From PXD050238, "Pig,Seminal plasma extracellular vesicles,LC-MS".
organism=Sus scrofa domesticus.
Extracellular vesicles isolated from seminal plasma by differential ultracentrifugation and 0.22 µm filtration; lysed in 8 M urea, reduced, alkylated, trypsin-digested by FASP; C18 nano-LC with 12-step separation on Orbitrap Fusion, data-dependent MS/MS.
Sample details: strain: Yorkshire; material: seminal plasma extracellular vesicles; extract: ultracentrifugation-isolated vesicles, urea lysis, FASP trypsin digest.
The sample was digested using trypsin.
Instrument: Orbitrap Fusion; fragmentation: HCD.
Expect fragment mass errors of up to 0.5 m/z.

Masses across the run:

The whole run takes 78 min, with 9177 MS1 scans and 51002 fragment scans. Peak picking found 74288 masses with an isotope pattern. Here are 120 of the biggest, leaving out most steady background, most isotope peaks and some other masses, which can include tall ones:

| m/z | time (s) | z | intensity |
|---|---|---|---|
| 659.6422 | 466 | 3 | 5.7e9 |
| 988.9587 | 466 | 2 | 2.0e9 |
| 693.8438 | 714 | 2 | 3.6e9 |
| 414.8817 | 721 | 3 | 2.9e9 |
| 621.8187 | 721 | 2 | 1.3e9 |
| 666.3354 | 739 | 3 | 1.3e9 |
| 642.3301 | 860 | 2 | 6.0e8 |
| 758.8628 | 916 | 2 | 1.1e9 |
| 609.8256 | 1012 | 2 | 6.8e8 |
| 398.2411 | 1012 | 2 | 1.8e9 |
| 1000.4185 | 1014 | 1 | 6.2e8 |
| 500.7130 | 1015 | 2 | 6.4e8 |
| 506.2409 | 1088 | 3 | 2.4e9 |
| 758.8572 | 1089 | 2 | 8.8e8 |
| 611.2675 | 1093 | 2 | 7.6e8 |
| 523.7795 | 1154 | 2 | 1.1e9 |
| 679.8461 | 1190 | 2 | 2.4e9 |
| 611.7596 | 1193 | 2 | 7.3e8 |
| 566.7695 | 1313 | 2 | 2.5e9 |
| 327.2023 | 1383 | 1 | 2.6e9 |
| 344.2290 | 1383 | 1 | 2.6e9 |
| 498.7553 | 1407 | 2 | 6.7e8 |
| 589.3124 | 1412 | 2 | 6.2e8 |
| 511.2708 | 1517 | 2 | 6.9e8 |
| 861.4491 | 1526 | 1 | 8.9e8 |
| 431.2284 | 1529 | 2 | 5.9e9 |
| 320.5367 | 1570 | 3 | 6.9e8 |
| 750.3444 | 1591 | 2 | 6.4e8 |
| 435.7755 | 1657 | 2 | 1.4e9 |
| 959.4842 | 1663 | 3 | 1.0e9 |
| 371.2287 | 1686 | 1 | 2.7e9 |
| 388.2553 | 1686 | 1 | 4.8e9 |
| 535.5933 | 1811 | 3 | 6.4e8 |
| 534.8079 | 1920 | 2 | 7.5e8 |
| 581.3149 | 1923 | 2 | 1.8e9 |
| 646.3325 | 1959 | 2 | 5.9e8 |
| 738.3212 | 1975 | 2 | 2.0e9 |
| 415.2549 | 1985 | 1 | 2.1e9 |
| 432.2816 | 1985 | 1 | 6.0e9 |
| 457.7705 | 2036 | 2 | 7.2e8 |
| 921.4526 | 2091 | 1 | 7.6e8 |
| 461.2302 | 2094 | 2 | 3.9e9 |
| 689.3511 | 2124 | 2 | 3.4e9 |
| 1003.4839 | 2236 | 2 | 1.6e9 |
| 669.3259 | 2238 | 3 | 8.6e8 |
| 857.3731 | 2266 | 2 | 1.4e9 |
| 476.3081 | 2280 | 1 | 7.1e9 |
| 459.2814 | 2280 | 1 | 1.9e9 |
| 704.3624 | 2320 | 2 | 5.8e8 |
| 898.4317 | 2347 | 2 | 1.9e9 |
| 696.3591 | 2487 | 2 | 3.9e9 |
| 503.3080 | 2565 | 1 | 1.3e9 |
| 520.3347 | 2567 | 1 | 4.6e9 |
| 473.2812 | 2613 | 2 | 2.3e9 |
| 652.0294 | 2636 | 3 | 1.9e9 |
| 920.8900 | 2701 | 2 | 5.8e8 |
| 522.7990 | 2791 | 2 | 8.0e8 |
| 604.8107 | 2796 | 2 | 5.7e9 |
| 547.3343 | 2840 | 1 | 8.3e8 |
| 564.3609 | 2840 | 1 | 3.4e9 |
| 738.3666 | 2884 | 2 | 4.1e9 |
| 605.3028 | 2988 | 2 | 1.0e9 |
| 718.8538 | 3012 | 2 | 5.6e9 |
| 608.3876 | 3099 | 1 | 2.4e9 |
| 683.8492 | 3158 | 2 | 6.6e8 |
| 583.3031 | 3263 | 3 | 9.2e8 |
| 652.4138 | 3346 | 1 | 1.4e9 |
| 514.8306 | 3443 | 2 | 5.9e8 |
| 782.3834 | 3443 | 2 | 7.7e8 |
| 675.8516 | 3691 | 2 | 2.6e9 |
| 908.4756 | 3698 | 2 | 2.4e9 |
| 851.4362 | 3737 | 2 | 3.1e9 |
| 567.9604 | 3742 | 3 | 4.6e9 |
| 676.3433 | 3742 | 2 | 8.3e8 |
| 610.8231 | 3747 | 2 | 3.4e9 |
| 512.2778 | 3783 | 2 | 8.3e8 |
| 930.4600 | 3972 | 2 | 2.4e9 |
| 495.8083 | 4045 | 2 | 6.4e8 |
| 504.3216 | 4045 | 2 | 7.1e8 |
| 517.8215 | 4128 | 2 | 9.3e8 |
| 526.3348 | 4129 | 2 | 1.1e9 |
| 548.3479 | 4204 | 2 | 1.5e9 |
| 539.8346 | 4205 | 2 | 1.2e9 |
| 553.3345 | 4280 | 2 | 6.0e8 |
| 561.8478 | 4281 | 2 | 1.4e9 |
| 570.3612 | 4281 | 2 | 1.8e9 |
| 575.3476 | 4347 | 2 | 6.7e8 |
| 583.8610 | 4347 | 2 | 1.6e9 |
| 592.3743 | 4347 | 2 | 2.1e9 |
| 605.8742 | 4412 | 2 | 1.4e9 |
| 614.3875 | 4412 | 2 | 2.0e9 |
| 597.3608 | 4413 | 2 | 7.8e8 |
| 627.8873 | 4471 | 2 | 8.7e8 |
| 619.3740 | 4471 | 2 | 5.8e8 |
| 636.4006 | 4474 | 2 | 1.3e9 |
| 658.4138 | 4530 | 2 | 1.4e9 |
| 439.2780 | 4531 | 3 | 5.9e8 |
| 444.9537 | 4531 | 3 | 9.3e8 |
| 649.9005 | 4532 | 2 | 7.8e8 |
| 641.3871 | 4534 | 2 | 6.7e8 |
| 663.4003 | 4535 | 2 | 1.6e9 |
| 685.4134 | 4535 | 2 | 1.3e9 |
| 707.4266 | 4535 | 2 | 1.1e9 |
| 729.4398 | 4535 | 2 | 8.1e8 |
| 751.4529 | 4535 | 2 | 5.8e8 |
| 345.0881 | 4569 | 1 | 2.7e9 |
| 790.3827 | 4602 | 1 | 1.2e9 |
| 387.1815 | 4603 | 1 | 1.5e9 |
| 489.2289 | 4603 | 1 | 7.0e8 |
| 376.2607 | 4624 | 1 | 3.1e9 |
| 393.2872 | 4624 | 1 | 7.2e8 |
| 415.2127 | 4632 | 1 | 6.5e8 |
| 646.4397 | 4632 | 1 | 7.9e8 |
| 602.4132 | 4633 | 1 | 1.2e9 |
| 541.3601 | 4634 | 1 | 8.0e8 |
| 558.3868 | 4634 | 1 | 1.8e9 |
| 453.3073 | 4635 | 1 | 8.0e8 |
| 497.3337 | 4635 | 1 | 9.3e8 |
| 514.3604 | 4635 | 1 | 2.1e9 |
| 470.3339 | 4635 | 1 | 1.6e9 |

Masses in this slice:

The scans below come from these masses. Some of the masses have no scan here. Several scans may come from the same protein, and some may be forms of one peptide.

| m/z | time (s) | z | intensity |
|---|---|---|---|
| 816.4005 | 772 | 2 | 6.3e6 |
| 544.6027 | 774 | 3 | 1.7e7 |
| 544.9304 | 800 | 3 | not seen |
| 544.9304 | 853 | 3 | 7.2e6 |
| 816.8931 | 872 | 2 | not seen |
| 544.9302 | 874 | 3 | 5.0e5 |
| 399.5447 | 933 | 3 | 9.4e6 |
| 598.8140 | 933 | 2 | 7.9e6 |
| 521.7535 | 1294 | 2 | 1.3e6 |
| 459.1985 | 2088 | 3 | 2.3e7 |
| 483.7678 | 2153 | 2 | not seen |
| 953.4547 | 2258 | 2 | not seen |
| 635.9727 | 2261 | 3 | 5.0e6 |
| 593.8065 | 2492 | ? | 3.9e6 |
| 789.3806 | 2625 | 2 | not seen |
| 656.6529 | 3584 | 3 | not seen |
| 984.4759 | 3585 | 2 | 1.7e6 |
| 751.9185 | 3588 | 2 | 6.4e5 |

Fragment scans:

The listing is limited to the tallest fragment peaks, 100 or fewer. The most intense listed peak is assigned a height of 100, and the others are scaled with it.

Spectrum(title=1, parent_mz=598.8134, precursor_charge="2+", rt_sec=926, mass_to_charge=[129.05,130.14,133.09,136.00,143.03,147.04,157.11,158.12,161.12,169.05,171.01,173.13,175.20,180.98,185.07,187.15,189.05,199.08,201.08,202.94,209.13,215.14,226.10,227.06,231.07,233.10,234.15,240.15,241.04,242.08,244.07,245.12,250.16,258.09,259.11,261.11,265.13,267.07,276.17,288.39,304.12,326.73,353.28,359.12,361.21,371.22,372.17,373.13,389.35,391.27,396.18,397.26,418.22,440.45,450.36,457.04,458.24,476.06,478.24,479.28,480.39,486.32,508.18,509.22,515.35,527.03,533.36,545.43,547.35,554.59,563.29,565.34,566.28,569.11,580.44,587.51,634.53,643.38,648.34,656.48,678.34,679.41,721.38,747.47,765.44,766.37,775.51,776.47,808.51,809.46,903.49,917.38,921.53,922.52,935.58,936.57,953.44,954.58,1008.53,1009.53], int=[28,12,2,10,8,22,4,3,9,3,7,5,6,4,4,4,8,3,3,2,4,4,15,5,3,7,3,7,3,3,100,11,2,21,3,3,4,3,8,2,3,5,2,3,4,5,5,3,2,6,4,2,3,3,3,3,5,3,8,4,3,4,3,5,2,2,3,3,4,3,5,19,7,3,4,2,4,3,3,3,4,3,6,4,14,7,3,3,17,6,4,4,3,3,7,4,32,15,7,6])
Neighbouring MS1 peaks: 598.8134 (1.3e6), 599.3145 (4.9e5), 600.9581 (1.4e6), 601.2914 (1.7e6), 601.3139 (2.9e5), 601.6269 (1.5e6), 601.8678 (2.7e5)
Rank 1: STSISSFKDPK 0.99
From: a variant or close relative of Lymphocyte cytosolic protein 1 (A0A8D1UI38)
Ion assignments:
ion	m/z
y2+	244.07
b9+	953.44
y1-H2O+	129.05
y1+	147.04
b3-H2O+	258.09
y7+	808.51
y2-H2O+	226.10
b9+ M+1	954.58
a2+	161.12
b3+	276.17
b2+	189.05
y9+	1008.53
b2-H2O+	171.01
y7+ M+1	809.46
y6+	721.38
y9+ M+1	1009.53
b4-H2O+	371.22
b5-H2O+	458.24
b6+	563.29
y8-H2O+	903.49
y8+	921.53
y3+	359.12

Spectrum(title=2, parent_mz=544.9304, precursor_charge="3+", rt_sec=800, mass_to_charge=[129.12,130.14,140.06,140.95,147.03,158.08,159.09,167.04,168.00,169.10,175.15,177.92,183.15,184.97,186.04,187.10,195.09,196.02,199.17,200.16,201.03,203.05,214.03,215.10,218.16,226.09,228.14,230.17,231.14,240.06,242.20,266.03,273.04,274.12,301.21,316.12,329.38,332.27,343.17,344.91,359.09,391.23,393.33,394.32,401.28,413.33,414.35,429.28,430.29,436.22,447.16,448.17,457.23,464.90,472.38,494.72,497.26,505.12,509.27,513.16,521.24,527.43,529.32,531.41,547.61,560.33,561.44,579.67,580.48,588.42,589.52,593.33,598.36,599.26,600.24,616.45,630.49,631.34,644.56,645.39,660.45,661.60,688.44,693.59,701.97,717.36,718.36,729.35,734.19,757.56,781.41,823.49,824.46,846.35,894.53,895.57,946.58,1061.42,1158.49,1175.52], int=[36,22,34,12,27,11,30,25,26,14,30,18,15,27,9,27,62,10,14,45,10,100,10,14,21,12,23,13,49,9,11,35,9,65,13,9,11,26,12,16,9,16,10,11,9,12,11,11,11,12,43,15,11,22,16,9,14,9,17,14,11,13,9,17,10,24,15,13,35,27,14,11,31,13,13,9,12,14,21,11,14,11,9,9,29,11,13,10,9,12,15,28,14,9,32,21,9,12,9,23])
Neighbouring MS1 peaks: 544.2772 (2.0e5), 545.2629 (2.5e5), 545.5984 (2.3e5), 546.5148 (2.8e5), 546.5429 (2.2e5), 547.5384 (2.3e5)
Rank 1: TENLNDEEKLN[Deamidated]NAK 0.55; alternatively TENLNDEEKLNN[Deamidated]AK 0.45
From: Lymphocyte cytosolic protein 1 (A0A8D1UI38)
Ion assignments (first sequence):
ion	m/z
a2+	203.05
b2+	231.14
y2-H2O+	200.16
y4+	447.16
y1-H2O+	129.12
y12++	701.97
y1+	147.03
y10++	588.42
y3+	332.27
y5+	560.33
y10+	1175.52
y2+	218.16
y9++	531.41
y4+ M+1	448.17
y9+	1061.42
y6+	688.44
y8+	946.58

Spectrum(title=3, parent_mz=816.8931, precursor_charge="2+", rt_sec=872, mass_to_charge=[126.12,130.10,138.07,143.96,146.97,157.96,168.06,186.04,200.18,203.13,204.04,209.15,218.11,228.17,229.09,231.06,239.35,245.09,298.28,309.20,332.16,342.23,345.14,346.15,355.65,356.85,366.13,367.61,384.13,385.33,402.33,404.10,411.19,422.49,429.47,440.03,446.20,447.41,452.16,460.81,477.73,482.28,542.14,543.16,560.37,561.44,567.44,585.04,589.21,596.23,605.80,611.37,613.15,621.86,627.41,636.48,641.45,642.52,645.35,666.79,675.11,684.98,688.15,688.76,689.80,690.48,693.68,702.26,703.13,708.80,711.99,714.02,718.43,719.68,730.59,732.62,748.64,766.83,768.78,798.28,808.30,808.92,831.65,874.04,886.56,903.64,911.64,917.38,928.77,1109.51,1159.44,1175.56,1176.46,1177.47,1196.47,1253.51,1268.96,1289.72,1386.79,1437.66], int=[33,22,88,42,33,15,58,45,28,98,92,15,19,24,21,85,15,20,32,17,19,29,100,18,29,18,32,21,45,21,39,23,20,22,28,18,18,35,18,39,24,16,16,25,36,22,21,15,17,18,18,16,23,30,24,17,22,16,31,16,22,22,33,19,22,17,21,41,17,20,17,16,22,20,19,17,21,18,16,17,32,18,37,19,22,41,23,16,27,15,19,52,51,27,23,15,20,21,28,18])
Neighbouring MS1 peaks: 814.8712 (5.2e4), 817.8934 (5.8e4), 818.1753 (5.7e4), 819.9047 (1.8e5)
Rank 1: TENLNDEEKLN[Deamidated]NAK 0.75; alternatively TENLNDEEKLNN[Deamidated]AK 0.15
From: Lymphocyte cytosolic protein 1 (A0A8D1UI38)
Ion assignments (first sequence):
ion	m/z
b3+	345.14
a2+	203.13
b2+	231.06
y10+	1175.56
y12++	702.26
y5+	560.37
y4+	447.41
y1+	146.97
y6+	688.15
precursor-H2O++	808.30
y2-H2O+	200.18
y1-NH3+	130.10
y3+	332.16
y2+	218.11
b7-H2O+	798.28

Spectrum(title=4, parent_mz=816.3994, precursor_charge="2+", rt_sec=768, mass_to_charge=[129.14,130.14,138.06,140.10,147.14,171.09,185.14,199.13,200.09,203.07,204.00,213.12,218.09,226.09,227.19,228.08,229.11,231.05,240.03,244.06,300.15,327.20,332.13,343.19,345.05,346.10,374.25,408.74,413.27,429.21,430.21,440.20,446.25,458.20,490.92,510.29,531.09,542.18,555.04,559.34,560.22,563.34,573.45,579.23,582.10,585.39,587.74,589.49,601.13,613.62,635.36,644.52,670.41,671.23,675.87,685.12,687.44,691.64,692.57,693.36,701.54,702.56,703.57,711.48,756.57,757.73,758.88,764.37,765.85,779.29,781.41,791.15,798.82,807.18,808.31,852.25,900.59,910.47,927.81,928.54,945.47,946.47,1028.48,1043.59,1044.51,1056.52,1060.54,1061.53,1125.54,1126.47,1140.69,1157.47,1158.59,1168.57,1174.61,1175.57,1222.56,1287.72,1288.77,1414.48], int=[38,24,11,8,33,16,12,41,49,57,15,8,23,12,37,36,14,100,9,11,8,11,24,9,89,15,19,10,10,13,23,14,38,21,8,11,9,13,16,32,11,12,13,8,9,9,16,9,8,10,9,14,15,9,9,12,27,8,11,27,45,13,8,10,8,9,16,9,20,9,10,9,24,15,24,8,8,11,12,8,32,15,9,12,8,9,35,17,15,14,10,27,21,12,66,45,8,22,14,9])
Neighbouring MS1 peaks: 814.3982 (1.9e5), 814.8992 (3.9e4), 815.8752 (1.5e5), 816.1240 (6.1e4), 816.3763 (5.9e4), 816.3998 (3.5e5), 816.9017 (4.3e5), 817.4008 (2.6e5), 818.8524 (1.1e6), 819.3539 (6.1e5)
Rank 1: TENLNDEEKLNNAK 0.99
From: Lymphocyte cytosolic protein 1 (A0A8D1UI38)
Ion assignments:
ion	m/z
b2+	231.05
b3+	345.05
y10+	1174.61
a2+	203.07
y2-H2O+	200.09
y10+ M+1	1175.57
y12++	701.54
y4+	446.25
y1-H2O+	129.14
y9+	1060.54
y1+	147.14
y5+	559.34
y8+	945.47
y6+	687.44
y3+	332.13
y2+	218.09
a4+	430.21
y11+	1287.72
b4+	458.20
y13++	765.85
y9+ M+1	1061.53
y6-NH3+ or b6-NH3+	670.41
y8+ M+1	946.47
y11++	644.52
b4-H2O+	440.20
y11+ M+1	1288.77
y4-NH3+	429.21
b10-H2O+	1168.57
b3-H2O+	327.20
y5+ M+1	560.22
y7++	408.74
b9-NH3+	1056.52
y8-NH3+	928.54
b2-H2O+	213.12

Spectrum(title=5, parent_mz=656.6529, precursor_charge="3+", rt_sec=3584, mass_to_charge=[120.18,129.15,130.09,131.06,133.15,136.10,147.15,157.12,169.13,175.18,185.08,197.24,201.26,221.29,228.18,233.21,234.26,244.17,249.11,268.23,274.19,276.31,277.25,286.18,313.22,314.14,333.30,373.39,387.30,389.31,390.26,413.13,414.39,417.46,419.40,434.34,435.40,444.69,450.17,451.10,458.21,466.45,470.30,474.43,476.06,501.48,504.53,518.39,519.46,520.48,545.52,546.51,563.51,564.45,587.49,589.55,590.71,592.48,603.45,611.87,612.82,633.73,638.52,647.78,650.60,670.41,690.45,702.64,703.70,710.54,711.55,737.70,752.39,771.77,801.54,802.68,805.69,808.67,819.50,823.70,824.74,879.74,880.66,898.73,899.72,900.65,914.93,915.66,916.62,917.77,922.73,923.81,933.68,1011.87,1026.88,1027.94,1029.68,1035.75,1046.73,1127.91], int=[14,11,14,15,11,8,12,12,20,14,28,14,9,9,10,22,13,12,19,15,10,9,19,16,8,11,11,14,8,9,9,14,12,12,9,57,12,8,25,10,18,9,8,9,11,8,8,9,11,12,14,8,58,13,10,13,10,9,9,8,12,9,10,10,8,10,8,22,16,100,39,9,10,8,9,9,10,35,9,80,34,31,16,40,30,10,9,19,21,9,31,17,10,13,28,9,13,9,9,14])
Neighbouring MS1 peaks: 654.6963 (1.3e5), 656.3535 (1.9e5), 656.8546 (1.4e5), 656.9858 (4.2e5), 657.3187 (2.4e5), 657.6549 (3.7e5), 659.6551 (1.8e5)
Rank 1: LNEGC[Carbamidomethyl]EETLVLFETGTR 0.99
From: LY6/PLAUR domain containing 4 (LYPD4, D3K5J4)
Ion assignments:
ion	m/z
y6+	710.54
y7+	823.70
y5+	563.51
y4+	434.34
y6+ M+1	711.55
y7+ M+1	824.74
y8+	922.73
y8+ M+1	923.81
imm. F	120.18
y5+ M+1	564.45
y4+ M+1	435.40
b4+	414.39
y3+	333.30
y11++	633.73
y9++	518.39
y2+	276.31
b9+	1046.73
y9+	1035.75

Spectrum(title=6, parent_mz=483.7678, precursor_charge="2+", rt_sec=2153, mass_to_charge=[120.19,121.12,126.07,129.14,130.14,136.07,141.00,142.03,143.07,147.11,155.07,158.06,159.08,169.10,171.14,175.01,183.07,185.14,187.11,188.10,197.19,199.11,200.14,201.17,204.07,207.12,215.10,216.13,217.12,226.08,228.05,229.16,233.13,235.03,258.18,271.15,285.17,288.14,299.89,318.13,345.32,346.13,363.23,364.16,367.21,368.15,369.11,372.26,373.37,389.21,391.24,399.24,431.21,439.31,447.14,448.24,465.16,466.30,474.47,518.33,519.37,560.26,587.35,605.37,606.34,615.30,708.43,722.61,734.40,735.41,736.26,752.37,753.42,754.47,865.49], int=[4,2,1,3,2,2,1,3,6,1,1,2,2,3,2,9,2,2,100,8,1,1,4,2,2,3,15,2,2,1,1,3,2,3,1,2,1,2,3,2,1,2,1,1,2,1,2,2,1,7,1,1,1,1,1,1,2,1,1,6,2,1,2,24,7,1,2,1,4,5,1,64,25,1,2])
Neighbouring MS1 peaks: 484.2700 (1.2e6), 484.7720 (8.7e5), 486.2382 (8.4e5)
Rank 1: TLFSETIR 0.99
From: Branched-chain-amino-acid aminotransferase, mitochondrial (BCAT2, A0A8D0R451)
Ion assignments:
ion	m/z
a2+	187.11
y6+	752.37
y6+ M+1	753.42
y5+	605.37
b2+	215.10
y1+	175.01
y3+	389.21
y5+ M+1	606.34
y4+	518.33
y6-NH3+	735.41
y6-H2O+	734.40
imm. F	120.19
y2+	288.14
y1-NH3+	158.06
y2-NH3+	271.15
y4+ M+1	519.37
y6-NH3+ M+1	736.26

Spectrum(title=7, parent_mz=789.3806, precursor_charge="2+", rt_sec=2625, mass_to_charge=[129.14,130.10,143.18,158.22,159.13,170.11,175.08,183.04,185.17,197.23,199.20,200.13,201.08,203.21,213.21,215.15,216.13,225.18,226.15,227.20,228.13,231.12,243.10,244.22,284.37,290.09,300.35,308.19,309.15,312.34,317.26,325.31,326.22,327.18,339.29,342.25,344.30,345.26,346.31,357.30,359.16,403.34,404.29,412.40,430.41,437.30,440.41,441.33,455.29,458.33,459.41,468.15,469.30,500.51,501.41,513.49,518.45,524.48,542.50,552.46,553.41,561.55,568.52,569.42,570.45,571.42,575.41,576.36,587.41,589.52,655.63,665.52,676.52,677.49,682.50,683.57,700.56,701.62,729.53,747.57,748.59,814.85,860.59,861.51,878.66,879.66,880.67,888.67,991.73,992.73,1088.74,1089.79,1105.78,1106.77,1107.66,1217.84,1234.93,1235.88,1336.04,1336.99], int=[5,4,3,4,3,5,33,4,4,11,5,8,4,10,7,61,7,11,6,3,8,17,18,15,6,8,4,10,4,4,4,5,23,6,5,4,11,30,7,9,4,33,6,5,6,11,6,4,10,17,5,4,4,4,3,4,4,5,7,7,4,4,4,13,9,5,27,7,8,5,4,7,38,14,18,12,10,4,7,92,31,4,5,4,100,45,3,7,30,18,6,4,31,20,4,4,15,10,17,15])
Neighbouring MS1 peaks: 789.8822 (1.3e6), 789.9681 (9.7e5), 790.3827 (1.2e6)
Rank 1: EITENLMATGDLDR 0.99
From: Lymphocyte cytosolic protein 1 (A0A8D1UI38)
Ion assignments:
ion	m/z
y8+	878.66
y7+	747.57
a2+	215.15
y8+ M+1	879.66
y6+	676.52
y1+	175.08
y3+	403.34
y10+	1105.78
y7+ M+1	748.59
y9+	991.73
y5+	575.41
b3-H2O+	326.22
y10+ M+1	1106.77
b6-H2O+	682.50
b2+	243.10
y9+ M+1	992.73
y12+	1336.04
y11+	1234.93
y12+ M+1	1336.99
y6+ M+1	677.49
b5-H2O+	569.42
b2-H2O+	225.18
b3+	344.30
b4-H2O+	455.29
y11+ M+1	1235.88
b6+	700.56
b5+	587.41
y7-H2O+	729.53
y5+ M+1	576.36
y10-NH3+	1088.74
y3+ M+1	404.29
y8-H2O+	860.59
y1-NH3+	158.22
y4+	518.45
b6+ M+1	701.62
y4-H2O+	500.51
y10-NH3+ M+1	1089.79

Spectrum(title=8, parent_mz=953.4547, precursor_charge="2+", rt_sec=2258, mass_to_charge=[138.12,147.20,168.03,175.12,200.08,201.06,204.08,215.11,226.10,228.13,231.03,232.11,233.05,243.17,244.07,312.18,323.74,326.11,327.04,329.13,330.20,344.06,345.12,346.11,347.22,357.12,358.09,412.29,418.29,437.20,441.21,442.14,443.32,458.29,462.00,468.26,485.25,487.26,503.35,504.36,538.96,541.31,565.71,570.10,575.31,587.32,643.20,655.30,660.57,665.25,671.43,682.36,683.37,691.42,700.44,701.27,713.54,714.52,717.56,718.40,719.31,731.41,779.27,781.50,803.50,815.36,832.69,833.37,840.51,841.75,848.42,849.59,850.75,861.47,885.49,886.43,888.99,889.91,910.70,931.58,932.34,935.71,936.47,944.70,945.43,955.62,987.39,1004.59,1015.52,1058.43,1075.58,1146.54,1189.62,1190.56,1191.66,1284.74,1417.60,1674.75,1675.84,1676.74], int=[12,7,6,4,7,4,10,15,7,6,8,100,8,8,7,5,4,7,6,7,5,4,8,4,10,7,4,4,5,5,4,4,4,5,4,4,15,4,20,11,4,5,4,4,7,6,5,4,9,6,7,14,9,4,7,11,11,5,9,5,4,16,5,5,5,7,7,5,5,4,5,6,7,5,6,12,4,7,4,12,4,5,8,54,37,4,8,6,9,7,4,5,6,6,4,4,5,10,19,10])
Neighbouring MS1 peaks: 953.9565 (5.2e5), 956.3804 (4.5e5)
Compared with scan 7, this peptide measures about 328.15 Da heavier. The peaks in common include scan 7's b2+, b3+, b5+, b6+ and y1+. Shifted by that mass: scan 7's y3+ to 731.41 (y6+ here), y6+ to 1004.59 (y9+ here), y7+ to 1075.58 (y10+ here).
Rank 1: EITENLMATGDLDRDGR 0.99
From: Lymphocyte cytosolic protein 1 (A0A8D1UI38)
Ion assignments:
ion	m/z
y2+	232.11
precursor-H2O++	944.70
precursor-NH3++	945.43
y4+	503.35
y6+	731.41
y4-H2O+	485.25
a2+ or y2-NH3+	215.11
b6-H2O+	682.36
y8-NH3+	886.43
y3+	347.22
b15+	1674.75
y13++	717.56
y12++	660.57
y9-NH3+	987.39
b2+	243.17
y10-NH3+	1058.43
y3-H2O+	329.13
b6+	700.44
b3-H2O+	326.11
b5+	587.32
y9+	1004.59
y11-NH3+	1189.62
a7+	803.50
b3+	344.06
y1+	175.12
y10+	1075.58
y16++	888.99

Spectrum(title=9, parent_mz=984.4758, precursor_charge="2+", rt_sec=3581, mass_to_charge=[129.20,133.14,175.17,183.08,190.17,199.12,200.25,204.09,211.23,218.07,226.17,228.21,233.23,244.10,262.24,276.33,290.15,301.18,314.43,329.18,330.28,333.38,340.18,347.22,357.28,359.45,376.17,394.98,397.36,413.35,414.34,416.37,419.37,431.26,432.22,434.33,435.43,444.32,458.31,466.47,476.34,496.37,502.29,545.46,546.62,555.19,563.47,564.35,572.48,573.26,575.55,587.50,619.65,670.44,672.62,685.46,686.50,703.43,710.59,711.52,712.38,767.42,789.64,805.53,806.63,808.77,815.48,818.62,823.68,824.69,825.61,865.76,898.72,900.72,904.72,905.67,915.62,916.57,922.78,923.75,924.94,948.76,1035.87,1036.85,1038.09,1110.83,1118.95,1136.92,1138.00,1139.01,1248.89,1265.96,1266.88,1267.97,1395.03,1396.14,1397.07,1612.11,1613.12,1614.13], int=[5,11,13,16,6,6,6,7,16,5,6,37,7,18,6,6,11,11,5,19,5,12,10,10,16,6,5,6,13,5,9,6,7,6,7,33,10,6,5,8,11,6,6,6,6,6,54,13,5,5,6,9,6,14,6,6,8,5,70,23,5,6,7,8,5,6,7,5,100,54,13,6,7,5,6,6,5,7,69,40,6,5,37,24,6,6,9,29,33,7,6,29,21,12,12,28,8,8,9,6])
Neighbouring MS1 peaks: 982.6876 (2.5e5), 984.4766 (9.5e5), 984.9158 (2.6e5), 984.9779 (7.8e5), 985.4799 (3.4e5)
The same neutral mass as scan 5, at another charge and at about the same time. The peaks in common include scan 5's y2+, y3+, y4+, y5+, y6+, y7+, y8+ and y9+.
Rank 1: LNEGC[Carbamidomethyl]EETLVLFETGTR 0.99
From: LY6/PLAUR domain containing 4 (LYPD4, D3K5J4)
Ion assignments:
ion	m/z
y7+	823.68
y6+	710.59
y8+	922.78
y7+ M+1	824.69
y5+	563.47
y8+ M+1	923.75
b2+	228.21
y9+	1035.87
y4+	434.33
y10+	1136.92
y11+	1265.96
y9+ M+1	1036.85
y6+ M+1	711.52
y11+ M+1	1266.88
a3+	329.18
b3+	357.28
b2-NH3+	211.23
b4-NH3+	397.36
y1+	175.17
y5+ M+1	564.35
y3+	333.38
y12+	1395.03
b3-NH3+	340.18
y4+ M+1	435.43
b4+	414.34
y10-H2O+	1118.95
y14+ M+1	1613.12
y7-H2O+	805.53
y14+	1612.11
b6-NH3+	686.50
b8-NH3+	916.57
b7-NH3+	815.48
y8-H2O+	904.72
b6-H2O+	685.46
y5-H2O+	545.46
y11-NH3+	1248.89
y4-H2O+	416.37
y2+	276.33
b8-H2O+	915.62
b6+	703.43

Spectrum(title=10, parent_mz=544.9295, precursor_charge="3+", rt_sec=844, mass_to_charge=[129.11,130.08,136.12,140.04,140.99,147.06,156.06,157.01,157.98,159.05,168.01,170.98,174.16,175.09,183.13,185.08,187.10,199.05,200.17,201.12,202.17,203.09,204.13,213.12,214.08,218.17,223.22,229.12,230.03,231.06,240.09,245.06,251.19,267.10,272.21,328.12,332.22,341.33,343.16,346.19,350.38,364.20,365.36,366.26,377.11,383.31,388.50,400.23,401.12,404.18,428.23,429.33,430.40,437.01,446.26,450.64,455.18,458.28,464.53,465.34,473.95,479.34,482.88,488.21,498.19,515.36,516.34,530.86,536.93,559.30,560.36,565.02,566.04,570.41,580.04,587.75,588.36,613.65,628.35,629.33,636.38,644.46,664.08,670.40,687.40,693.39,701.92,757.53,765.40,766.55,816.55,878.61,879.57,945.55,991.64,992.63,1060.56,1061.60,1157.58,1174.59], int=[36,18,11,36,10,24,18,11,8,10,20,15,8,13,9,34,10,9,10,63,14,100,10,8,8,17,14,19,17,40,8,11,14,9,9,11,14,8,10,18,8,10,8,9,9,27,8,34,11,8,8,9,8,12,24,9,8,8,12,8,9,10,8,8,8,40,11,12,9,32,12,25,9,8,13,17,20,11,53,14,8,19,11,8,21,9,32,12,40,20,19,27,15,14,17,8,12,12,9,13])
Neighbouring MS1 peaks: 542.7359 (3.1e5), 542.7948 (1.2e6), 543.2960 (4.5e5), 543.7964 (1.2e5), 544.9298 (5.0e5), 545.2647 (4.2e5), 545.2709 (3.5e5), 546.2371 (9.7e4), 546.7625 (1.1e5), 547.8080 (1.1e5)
Relative to scan 4, this peptide measures about 0.98 Da heavier. Shared peaks include scan 4's y4+, y5+, y6+, y8+, y9+, y10+, y11++ and y12++.
Rank 1: TEN[Deamidated]LNDEEKLNNAK 0.98
From: Lymphocyte cytosolic protein 1 (A0A8D1UI38)
Ion assignments:
ion	m/z
a2+	203.09
y2-NH3+	201.12
b2+	231.06
y1-H2O+	129.11
y12++	701.92
y5+	559.30
y4+	446.26
y1+	147.06
y6+	687.40
y7+	816.55
y11++	644.46
b3+	346.19
y10++	587.75
y2+	218.17
y3+	332.22
y8+	945.55
y10+	1174.59
y9+	1060.56
y5+ M+1	560.36
y9++	530.86
b3-H2O+	328.12
y2-H2O+	200.17
b2-H2O+	213.12
y4-H2O+	428.23

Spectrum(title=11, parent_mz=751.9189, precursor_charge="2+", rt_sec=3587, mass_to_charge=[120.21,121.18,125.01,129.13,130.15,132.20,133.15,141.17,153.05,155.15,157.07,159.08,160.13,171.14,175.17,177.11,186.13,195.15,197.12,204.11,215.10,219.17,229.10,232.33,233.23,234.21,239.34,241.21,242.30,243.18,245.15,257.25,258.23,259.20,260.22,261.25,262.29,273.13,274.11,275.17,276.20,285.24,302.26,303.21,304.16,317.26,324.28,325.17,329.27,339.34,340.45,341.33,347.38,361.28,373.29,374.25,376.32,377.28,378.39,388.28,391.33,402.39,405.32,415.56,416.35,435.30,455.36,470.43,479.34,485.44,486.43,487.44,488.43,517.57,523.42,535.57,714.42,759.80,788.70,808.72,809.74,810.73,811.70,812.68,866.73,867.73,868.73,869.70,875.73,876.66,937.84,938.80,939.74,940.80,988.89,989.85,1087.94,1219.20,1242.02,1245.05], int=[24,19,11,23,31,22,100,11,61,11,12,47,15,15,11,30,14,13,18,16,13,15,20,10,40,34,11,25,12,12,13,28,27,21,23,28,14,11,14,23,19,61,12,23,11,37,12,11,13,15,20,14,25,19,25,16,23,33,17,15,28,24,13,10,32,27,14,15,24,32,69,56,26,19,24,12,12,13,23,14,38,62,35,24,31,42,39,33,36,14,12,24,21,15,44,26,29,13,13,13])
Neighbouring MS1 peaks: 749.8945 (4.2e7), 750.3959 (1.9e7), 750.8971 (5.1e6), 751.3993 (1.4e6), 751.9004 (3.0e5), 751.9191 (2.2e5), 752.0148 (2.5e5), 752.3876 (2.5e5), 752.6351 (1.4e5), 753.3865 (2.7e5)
Rank 1: VGQMVLSGVDTVLGK 0.99
From: Perilipin-3 (PLIN3, Q5BLZ2)
Ion assignments:
ion	m/z
b3+	285.24
y10+	988.89
y3+	317.26
y9+	875.73
b4+ or y4+	416.35
y11+	1087.94
a3+	257.25
y10+ M+1	989.85
y8+	788.70
y5+	517.57
a4+	388.28
y9+ M+1	876.66

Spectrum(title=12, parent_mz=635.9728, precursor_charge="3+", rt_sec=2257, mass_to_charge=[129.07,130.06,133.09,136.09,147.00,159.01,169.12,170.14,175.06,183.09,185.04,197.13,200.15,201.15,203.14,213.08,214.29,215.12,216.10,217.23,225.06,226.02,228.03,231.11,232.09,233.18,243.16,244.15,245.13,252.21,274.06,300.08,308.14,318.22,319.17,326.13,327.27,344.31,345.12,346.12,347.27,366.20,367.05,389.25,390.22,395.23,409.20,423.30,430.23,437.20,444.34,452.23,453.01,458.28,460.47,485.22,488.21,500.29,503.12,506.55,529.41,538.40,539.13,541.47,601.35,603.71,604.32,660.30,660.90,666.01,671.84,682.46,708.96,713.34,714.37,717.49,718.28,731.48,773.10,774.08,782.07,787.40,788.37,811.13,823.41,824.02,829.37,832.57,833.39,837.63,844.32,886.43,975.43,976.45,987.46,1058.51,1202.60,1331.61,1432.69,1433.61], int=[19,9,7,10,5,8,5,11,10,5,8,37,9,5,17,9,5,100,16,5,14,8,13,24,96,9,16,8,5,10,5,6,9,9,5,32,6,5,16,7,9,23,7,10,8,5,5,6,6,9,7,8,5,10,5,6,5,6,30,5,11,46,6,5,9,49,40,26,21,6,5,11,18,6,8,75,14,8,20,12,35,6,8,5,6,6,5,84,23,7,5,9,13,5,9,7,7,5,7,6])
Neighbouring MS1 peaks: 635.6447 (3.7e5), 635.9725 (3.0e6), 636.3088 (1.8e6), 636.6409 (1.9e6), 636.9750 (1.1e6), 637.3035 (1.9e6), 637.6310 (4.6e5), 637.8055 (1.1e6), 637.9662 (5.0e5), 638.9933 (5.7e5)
The same neutral mass as scan 8, at another charge and at about the same time. Shared peaks include scan 8's b2+, b3+, y1+, y2+, y3+, y6+, y12++ and y13++.
Rank 1: EITENLMATGDLDRDGR 0.99
From: Lymphocyte cytosolic protein 1 (A0A8D1UI38)
Ion assignments:
ion	m/z
a2+	215.12
y2+	232.09
y15++	832.57
y13++	717.49
y11++	603.71
y10++	538.40
y14++	782.07
b3-H2O+	326.13
y4+ or y9++	503.12
y12++	660.30
y6++	366.20
b2+	243.16
b2-H2O+	225.06
y10-H2O++	529.41
y1+	175.06
y4++	252.21
y3+	347.27
y6+	731.48
y6-NH3+	714.37
y6-H2O+	713.34
y4-H2O+	485.22
b3+	344.31

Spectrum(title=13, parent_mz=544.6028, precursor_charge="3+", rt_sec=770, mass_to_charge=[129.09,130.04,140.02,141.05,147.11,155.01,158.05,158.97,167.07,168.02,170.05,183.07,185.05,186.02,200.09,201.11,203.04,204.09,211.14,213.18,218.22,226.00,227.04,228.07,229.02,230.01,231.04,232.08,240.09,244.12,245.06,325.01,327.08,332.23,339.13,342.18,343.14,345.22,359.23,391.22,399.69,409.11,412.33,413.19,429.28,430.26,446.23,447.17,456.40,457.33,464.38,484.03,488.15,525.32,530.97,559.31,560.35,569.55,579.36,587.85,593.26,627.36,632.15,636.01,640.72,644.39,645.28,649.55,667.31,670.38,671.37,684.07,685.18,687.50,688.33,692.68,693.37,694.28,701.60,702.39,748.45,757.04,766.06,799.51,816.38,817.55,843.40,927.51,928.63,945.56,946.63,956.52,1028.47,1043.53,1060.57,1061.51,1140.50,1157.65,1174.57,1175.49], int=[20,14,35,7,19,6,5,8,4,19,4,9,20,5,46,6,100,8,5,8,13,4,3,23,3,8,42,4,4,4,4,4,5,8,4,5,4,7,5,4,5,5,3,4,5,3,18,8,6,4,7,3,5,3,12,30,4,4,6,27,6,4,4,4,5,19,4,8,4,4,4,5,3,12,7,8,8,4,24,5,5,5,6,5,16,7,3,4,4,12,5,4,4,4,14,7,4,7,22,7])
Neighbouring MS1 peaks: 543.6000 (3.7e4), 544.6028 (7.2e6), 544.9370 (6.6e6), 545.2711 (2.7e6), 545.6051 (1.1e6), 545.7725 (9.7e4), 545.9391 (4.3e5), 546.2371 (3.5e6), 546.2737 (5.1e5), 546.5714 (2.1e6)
The same neutral mass as scan 4, in a different charge state and at about the same time. Recurring here: scan 4's y5+, y6+, y8+, y9+, y10+, y11++, y12++ and y13++.
Rank 1: TENLNDEEKLNNAK 0.99
From: Lymphocyte cytosolic protein 1 (A0A8D1UI38)
Ion assignments:
ion	m/z
a2+	203.04
y2-H2O+	200.09
b2+	231.04
y5+	559.31
y10++	587.85
y12++	701.60
y10+	1174.57
y1-H2O+	129.09
y11++	644.39
y1+	147.11
y4+	446.23
b7+	816.38
y9+	1060.57
y2+	218.22
y6+	687.50
y9++	530.97
y8+	945.56
y3+	332.23
b3+	345.22
y10+ M+1	1175.49
y9+ M+1	1061.51
b7+ M+1	817.55
y6+ M+1	688.33
y13++	766.06
y4-NH3+	429.28
y8+ M+1	946.63
y5+ M+1	560.35

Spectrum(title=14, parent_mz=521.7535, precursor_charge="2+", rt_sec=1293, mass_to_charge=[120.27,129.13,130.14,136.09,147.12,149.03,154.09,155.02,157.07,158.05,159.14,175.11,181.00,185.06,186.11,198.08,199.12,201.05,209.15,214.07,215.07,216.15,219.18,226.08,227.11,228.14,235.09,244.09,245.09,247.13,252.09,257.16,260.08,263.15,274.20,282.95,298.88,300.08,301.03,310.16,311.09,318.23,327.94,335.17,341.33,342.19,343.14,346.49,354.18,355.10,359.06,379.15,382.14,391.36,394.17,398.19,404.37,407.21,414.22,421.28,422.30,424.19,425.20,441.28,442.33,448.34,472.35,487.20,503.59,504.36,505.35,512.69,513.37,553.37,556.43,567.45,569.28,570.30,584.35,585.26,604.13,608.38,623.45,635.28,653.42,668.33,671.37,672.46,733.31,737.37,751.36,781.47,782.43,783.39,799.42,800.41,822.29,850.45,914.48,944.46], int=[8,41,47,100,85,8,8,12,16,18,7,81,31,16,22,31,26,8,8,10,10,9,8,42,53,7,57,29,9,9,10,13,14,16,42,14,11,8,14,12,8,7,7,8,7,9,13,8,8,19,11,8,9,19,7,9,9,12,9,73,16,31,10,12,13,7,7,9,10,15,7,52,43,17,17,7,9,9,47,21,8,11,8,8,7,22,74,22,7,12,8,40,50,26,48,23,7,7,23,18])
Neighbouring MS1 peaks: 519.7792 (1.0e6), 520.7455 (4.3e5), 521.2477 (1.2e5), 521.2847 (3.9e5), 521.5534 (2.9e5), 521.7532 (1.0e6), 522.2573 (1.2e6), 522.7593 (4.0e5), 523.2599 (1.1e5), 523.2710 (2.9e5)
Rank 1: QDQSYFVR 0.99
From: Perilipin-3 (PLIN3, Q5BLZ2)
Ion assignments:
ion	m/z
imm. Y	136.09
y1+	175.11
y5+	671.37
y3+	421.28
b2-NH3+	227.11
precursor-H2O++	512.69
y6+	799.42
y4+	584.35
b2-H2O+	226.08
y2+	274.20
b2+	244.09
y7+	914.48
y6+ M+1	800.41
y5+ M+1	672.46
y4+ M+1	585.26
b3-NH3+	355.10
y3+ M+1	422.30
y2-NH3+	257.16
b4-H2O+	441.28
b6-H2O+	751.36
b3-H2O+	354.18
y5-H2O+	653.42
b7-H2O+	850.45
y4-NH3+	567.45

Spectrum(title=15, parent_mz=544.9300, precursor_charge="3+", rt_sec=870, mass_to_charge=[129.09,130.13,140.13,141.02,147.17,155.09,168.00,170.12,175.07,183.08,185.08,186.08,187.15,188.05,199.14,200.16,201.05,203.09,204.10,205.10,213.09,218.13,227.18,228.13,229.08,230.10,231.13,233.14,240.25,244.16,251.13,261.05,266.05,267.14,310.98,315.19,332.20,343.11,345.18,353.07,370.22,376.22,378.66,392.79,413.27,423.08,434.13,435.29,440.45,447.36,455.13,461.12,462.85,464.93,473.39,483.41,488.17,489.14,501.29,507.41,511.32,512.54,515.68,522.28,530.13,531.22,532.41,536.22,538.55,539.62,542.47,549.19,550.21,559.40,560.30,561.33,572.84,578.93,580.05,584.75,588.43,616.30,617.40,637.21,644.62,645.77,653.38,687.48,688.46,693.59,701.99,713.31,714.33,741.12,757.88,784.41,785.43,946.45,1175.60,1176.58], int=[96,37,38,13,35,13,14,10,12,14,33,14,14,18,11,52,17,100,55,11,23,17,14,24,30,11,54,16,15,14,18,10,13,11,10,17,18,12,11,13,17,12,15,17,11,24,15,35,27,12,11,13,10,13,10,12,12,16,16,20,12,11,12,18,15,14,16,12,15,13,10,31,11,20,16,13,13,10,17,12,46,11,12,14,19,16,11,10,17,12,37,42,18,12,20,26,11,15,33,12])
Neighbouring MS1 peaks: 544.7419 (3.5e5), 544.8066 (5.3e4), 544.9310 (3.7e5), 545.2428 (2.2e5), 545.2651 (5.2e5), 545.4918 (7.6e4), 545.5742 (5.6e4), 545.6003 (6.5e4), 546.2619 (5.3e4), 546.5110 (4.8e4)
Same precursor as scan 10 and at about the same time. A modification may sit on another residue here, which would move the fragments between the two sites. Recurring here: scan 10's b2+, y1+, y2+, y3+ and y12++.
Rank 1: TENLNDEEKLN[Deamidated]NAK 0.90; alternatively TENLNDEEKLNN[Deamidated]AK 0.05
From: Lymphocyte cytosolic protein 1 (A0A8D1UI38)
Ion assignments (first sequence):
ion	m/z
a2+	203.09
y1-H2O+	129.09
b2+	231.13
y2-H2O+	200.16
y10++	588.43
y12++	701.99
y1+	147.17
y10+	1175.60
b2-H2O+	213.09
y3+	332.20
y2+	218.13
y6+	688.46
y8+	946.45
y10+ M+1	1176.58
y4+	447.36
b3+	345.18
b8++	473.39

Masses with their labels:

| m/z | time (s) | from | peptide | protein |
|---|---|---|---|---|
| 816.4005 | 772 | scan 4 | TENLNDEEKLNNAK | Lymphocyte cytosolic protein 1 (A0A8D1UI38) |
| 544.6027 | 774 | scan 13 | TENLNDEEKLNNAK | Lymphocyte cytosolic protein 1 (A0A8D1UI38) |
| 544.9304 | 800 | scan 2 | TENLNDEEKLN[Deamidated]NAK (site uncertain) | Lymphocyte cytosolic protein 1 (A0A8D1UI38) |
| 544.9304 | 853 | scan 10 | TEN[Deamidated]LNDEEKLNNAK | Lymphocyte cytosolic protein 1 (A0A8D1UI38) |
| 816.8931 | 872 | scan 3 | TENLNDEEKLN[Deamidated]NAK (site uncertain) | Lymphocyte cytosolic protein 1 (A0A8D1UI38) |
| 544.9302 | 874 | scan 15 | TENLNDEEKLN[Deamidated]NAK (site uncertain) | Lymphocyte cytosolic protein 1 (A0A8D1UI38) |
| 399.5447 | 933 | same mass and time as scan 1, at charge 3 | STSISSFKDPK | a variant or close relative of Lymphocyte cytosolic protein 1 (A0A8D1UI38) |
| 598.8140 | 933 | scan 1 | STSISSFKDPK | a variant or close relative of Lymphocyte cytosolic protein 1 (A0A8D1UI38) |
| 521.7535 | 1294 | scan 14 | QDQSYFVR | PLIN3 |
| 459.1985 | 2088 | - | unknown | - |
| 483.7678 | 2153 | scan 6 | TLFSETIR | BCAT2 |
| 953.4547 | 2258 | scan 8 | EITENLMATGDLDRDGR | Lymphocyte cytosolic protein 1 (A0A8D1UI38) |
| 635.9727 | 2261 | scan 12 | EITENLMATGDLDRDGR | Lymphocyte cytosolic protein 1 (A0A8D1UI38) |
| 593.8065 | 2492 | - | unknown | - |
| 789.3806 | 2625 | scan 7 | EITENLMATGDLDR | Lymphocyte cytosolic protein 1 (A0A8D1UI38) |
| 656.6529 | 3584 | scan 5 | LNEGC[Carbamidomethyl]EETLVLFETGTR | LYPD4 |
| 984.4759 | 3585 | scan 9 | LNEGC[Carbamidomethyl]EETLVLFETGTR | LYPD4 |
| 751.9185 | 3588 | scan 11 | VGQMVLSGVDTVLGK | PLIN3 |

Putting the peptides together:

- Scans 1, 2, 3, 4, 7, 8, 10, 12, 13 and 15: 4 peptides of Lymphocyte cytosolic protein 1 (A0A8D1UI38) or of its close relatives.
- Scans 11 and 14: 2 peptides of Perilipin-3 (PLIN3, Q5BLZ2). These scans cover residues 186-200 and 236-243 of its 439 residues.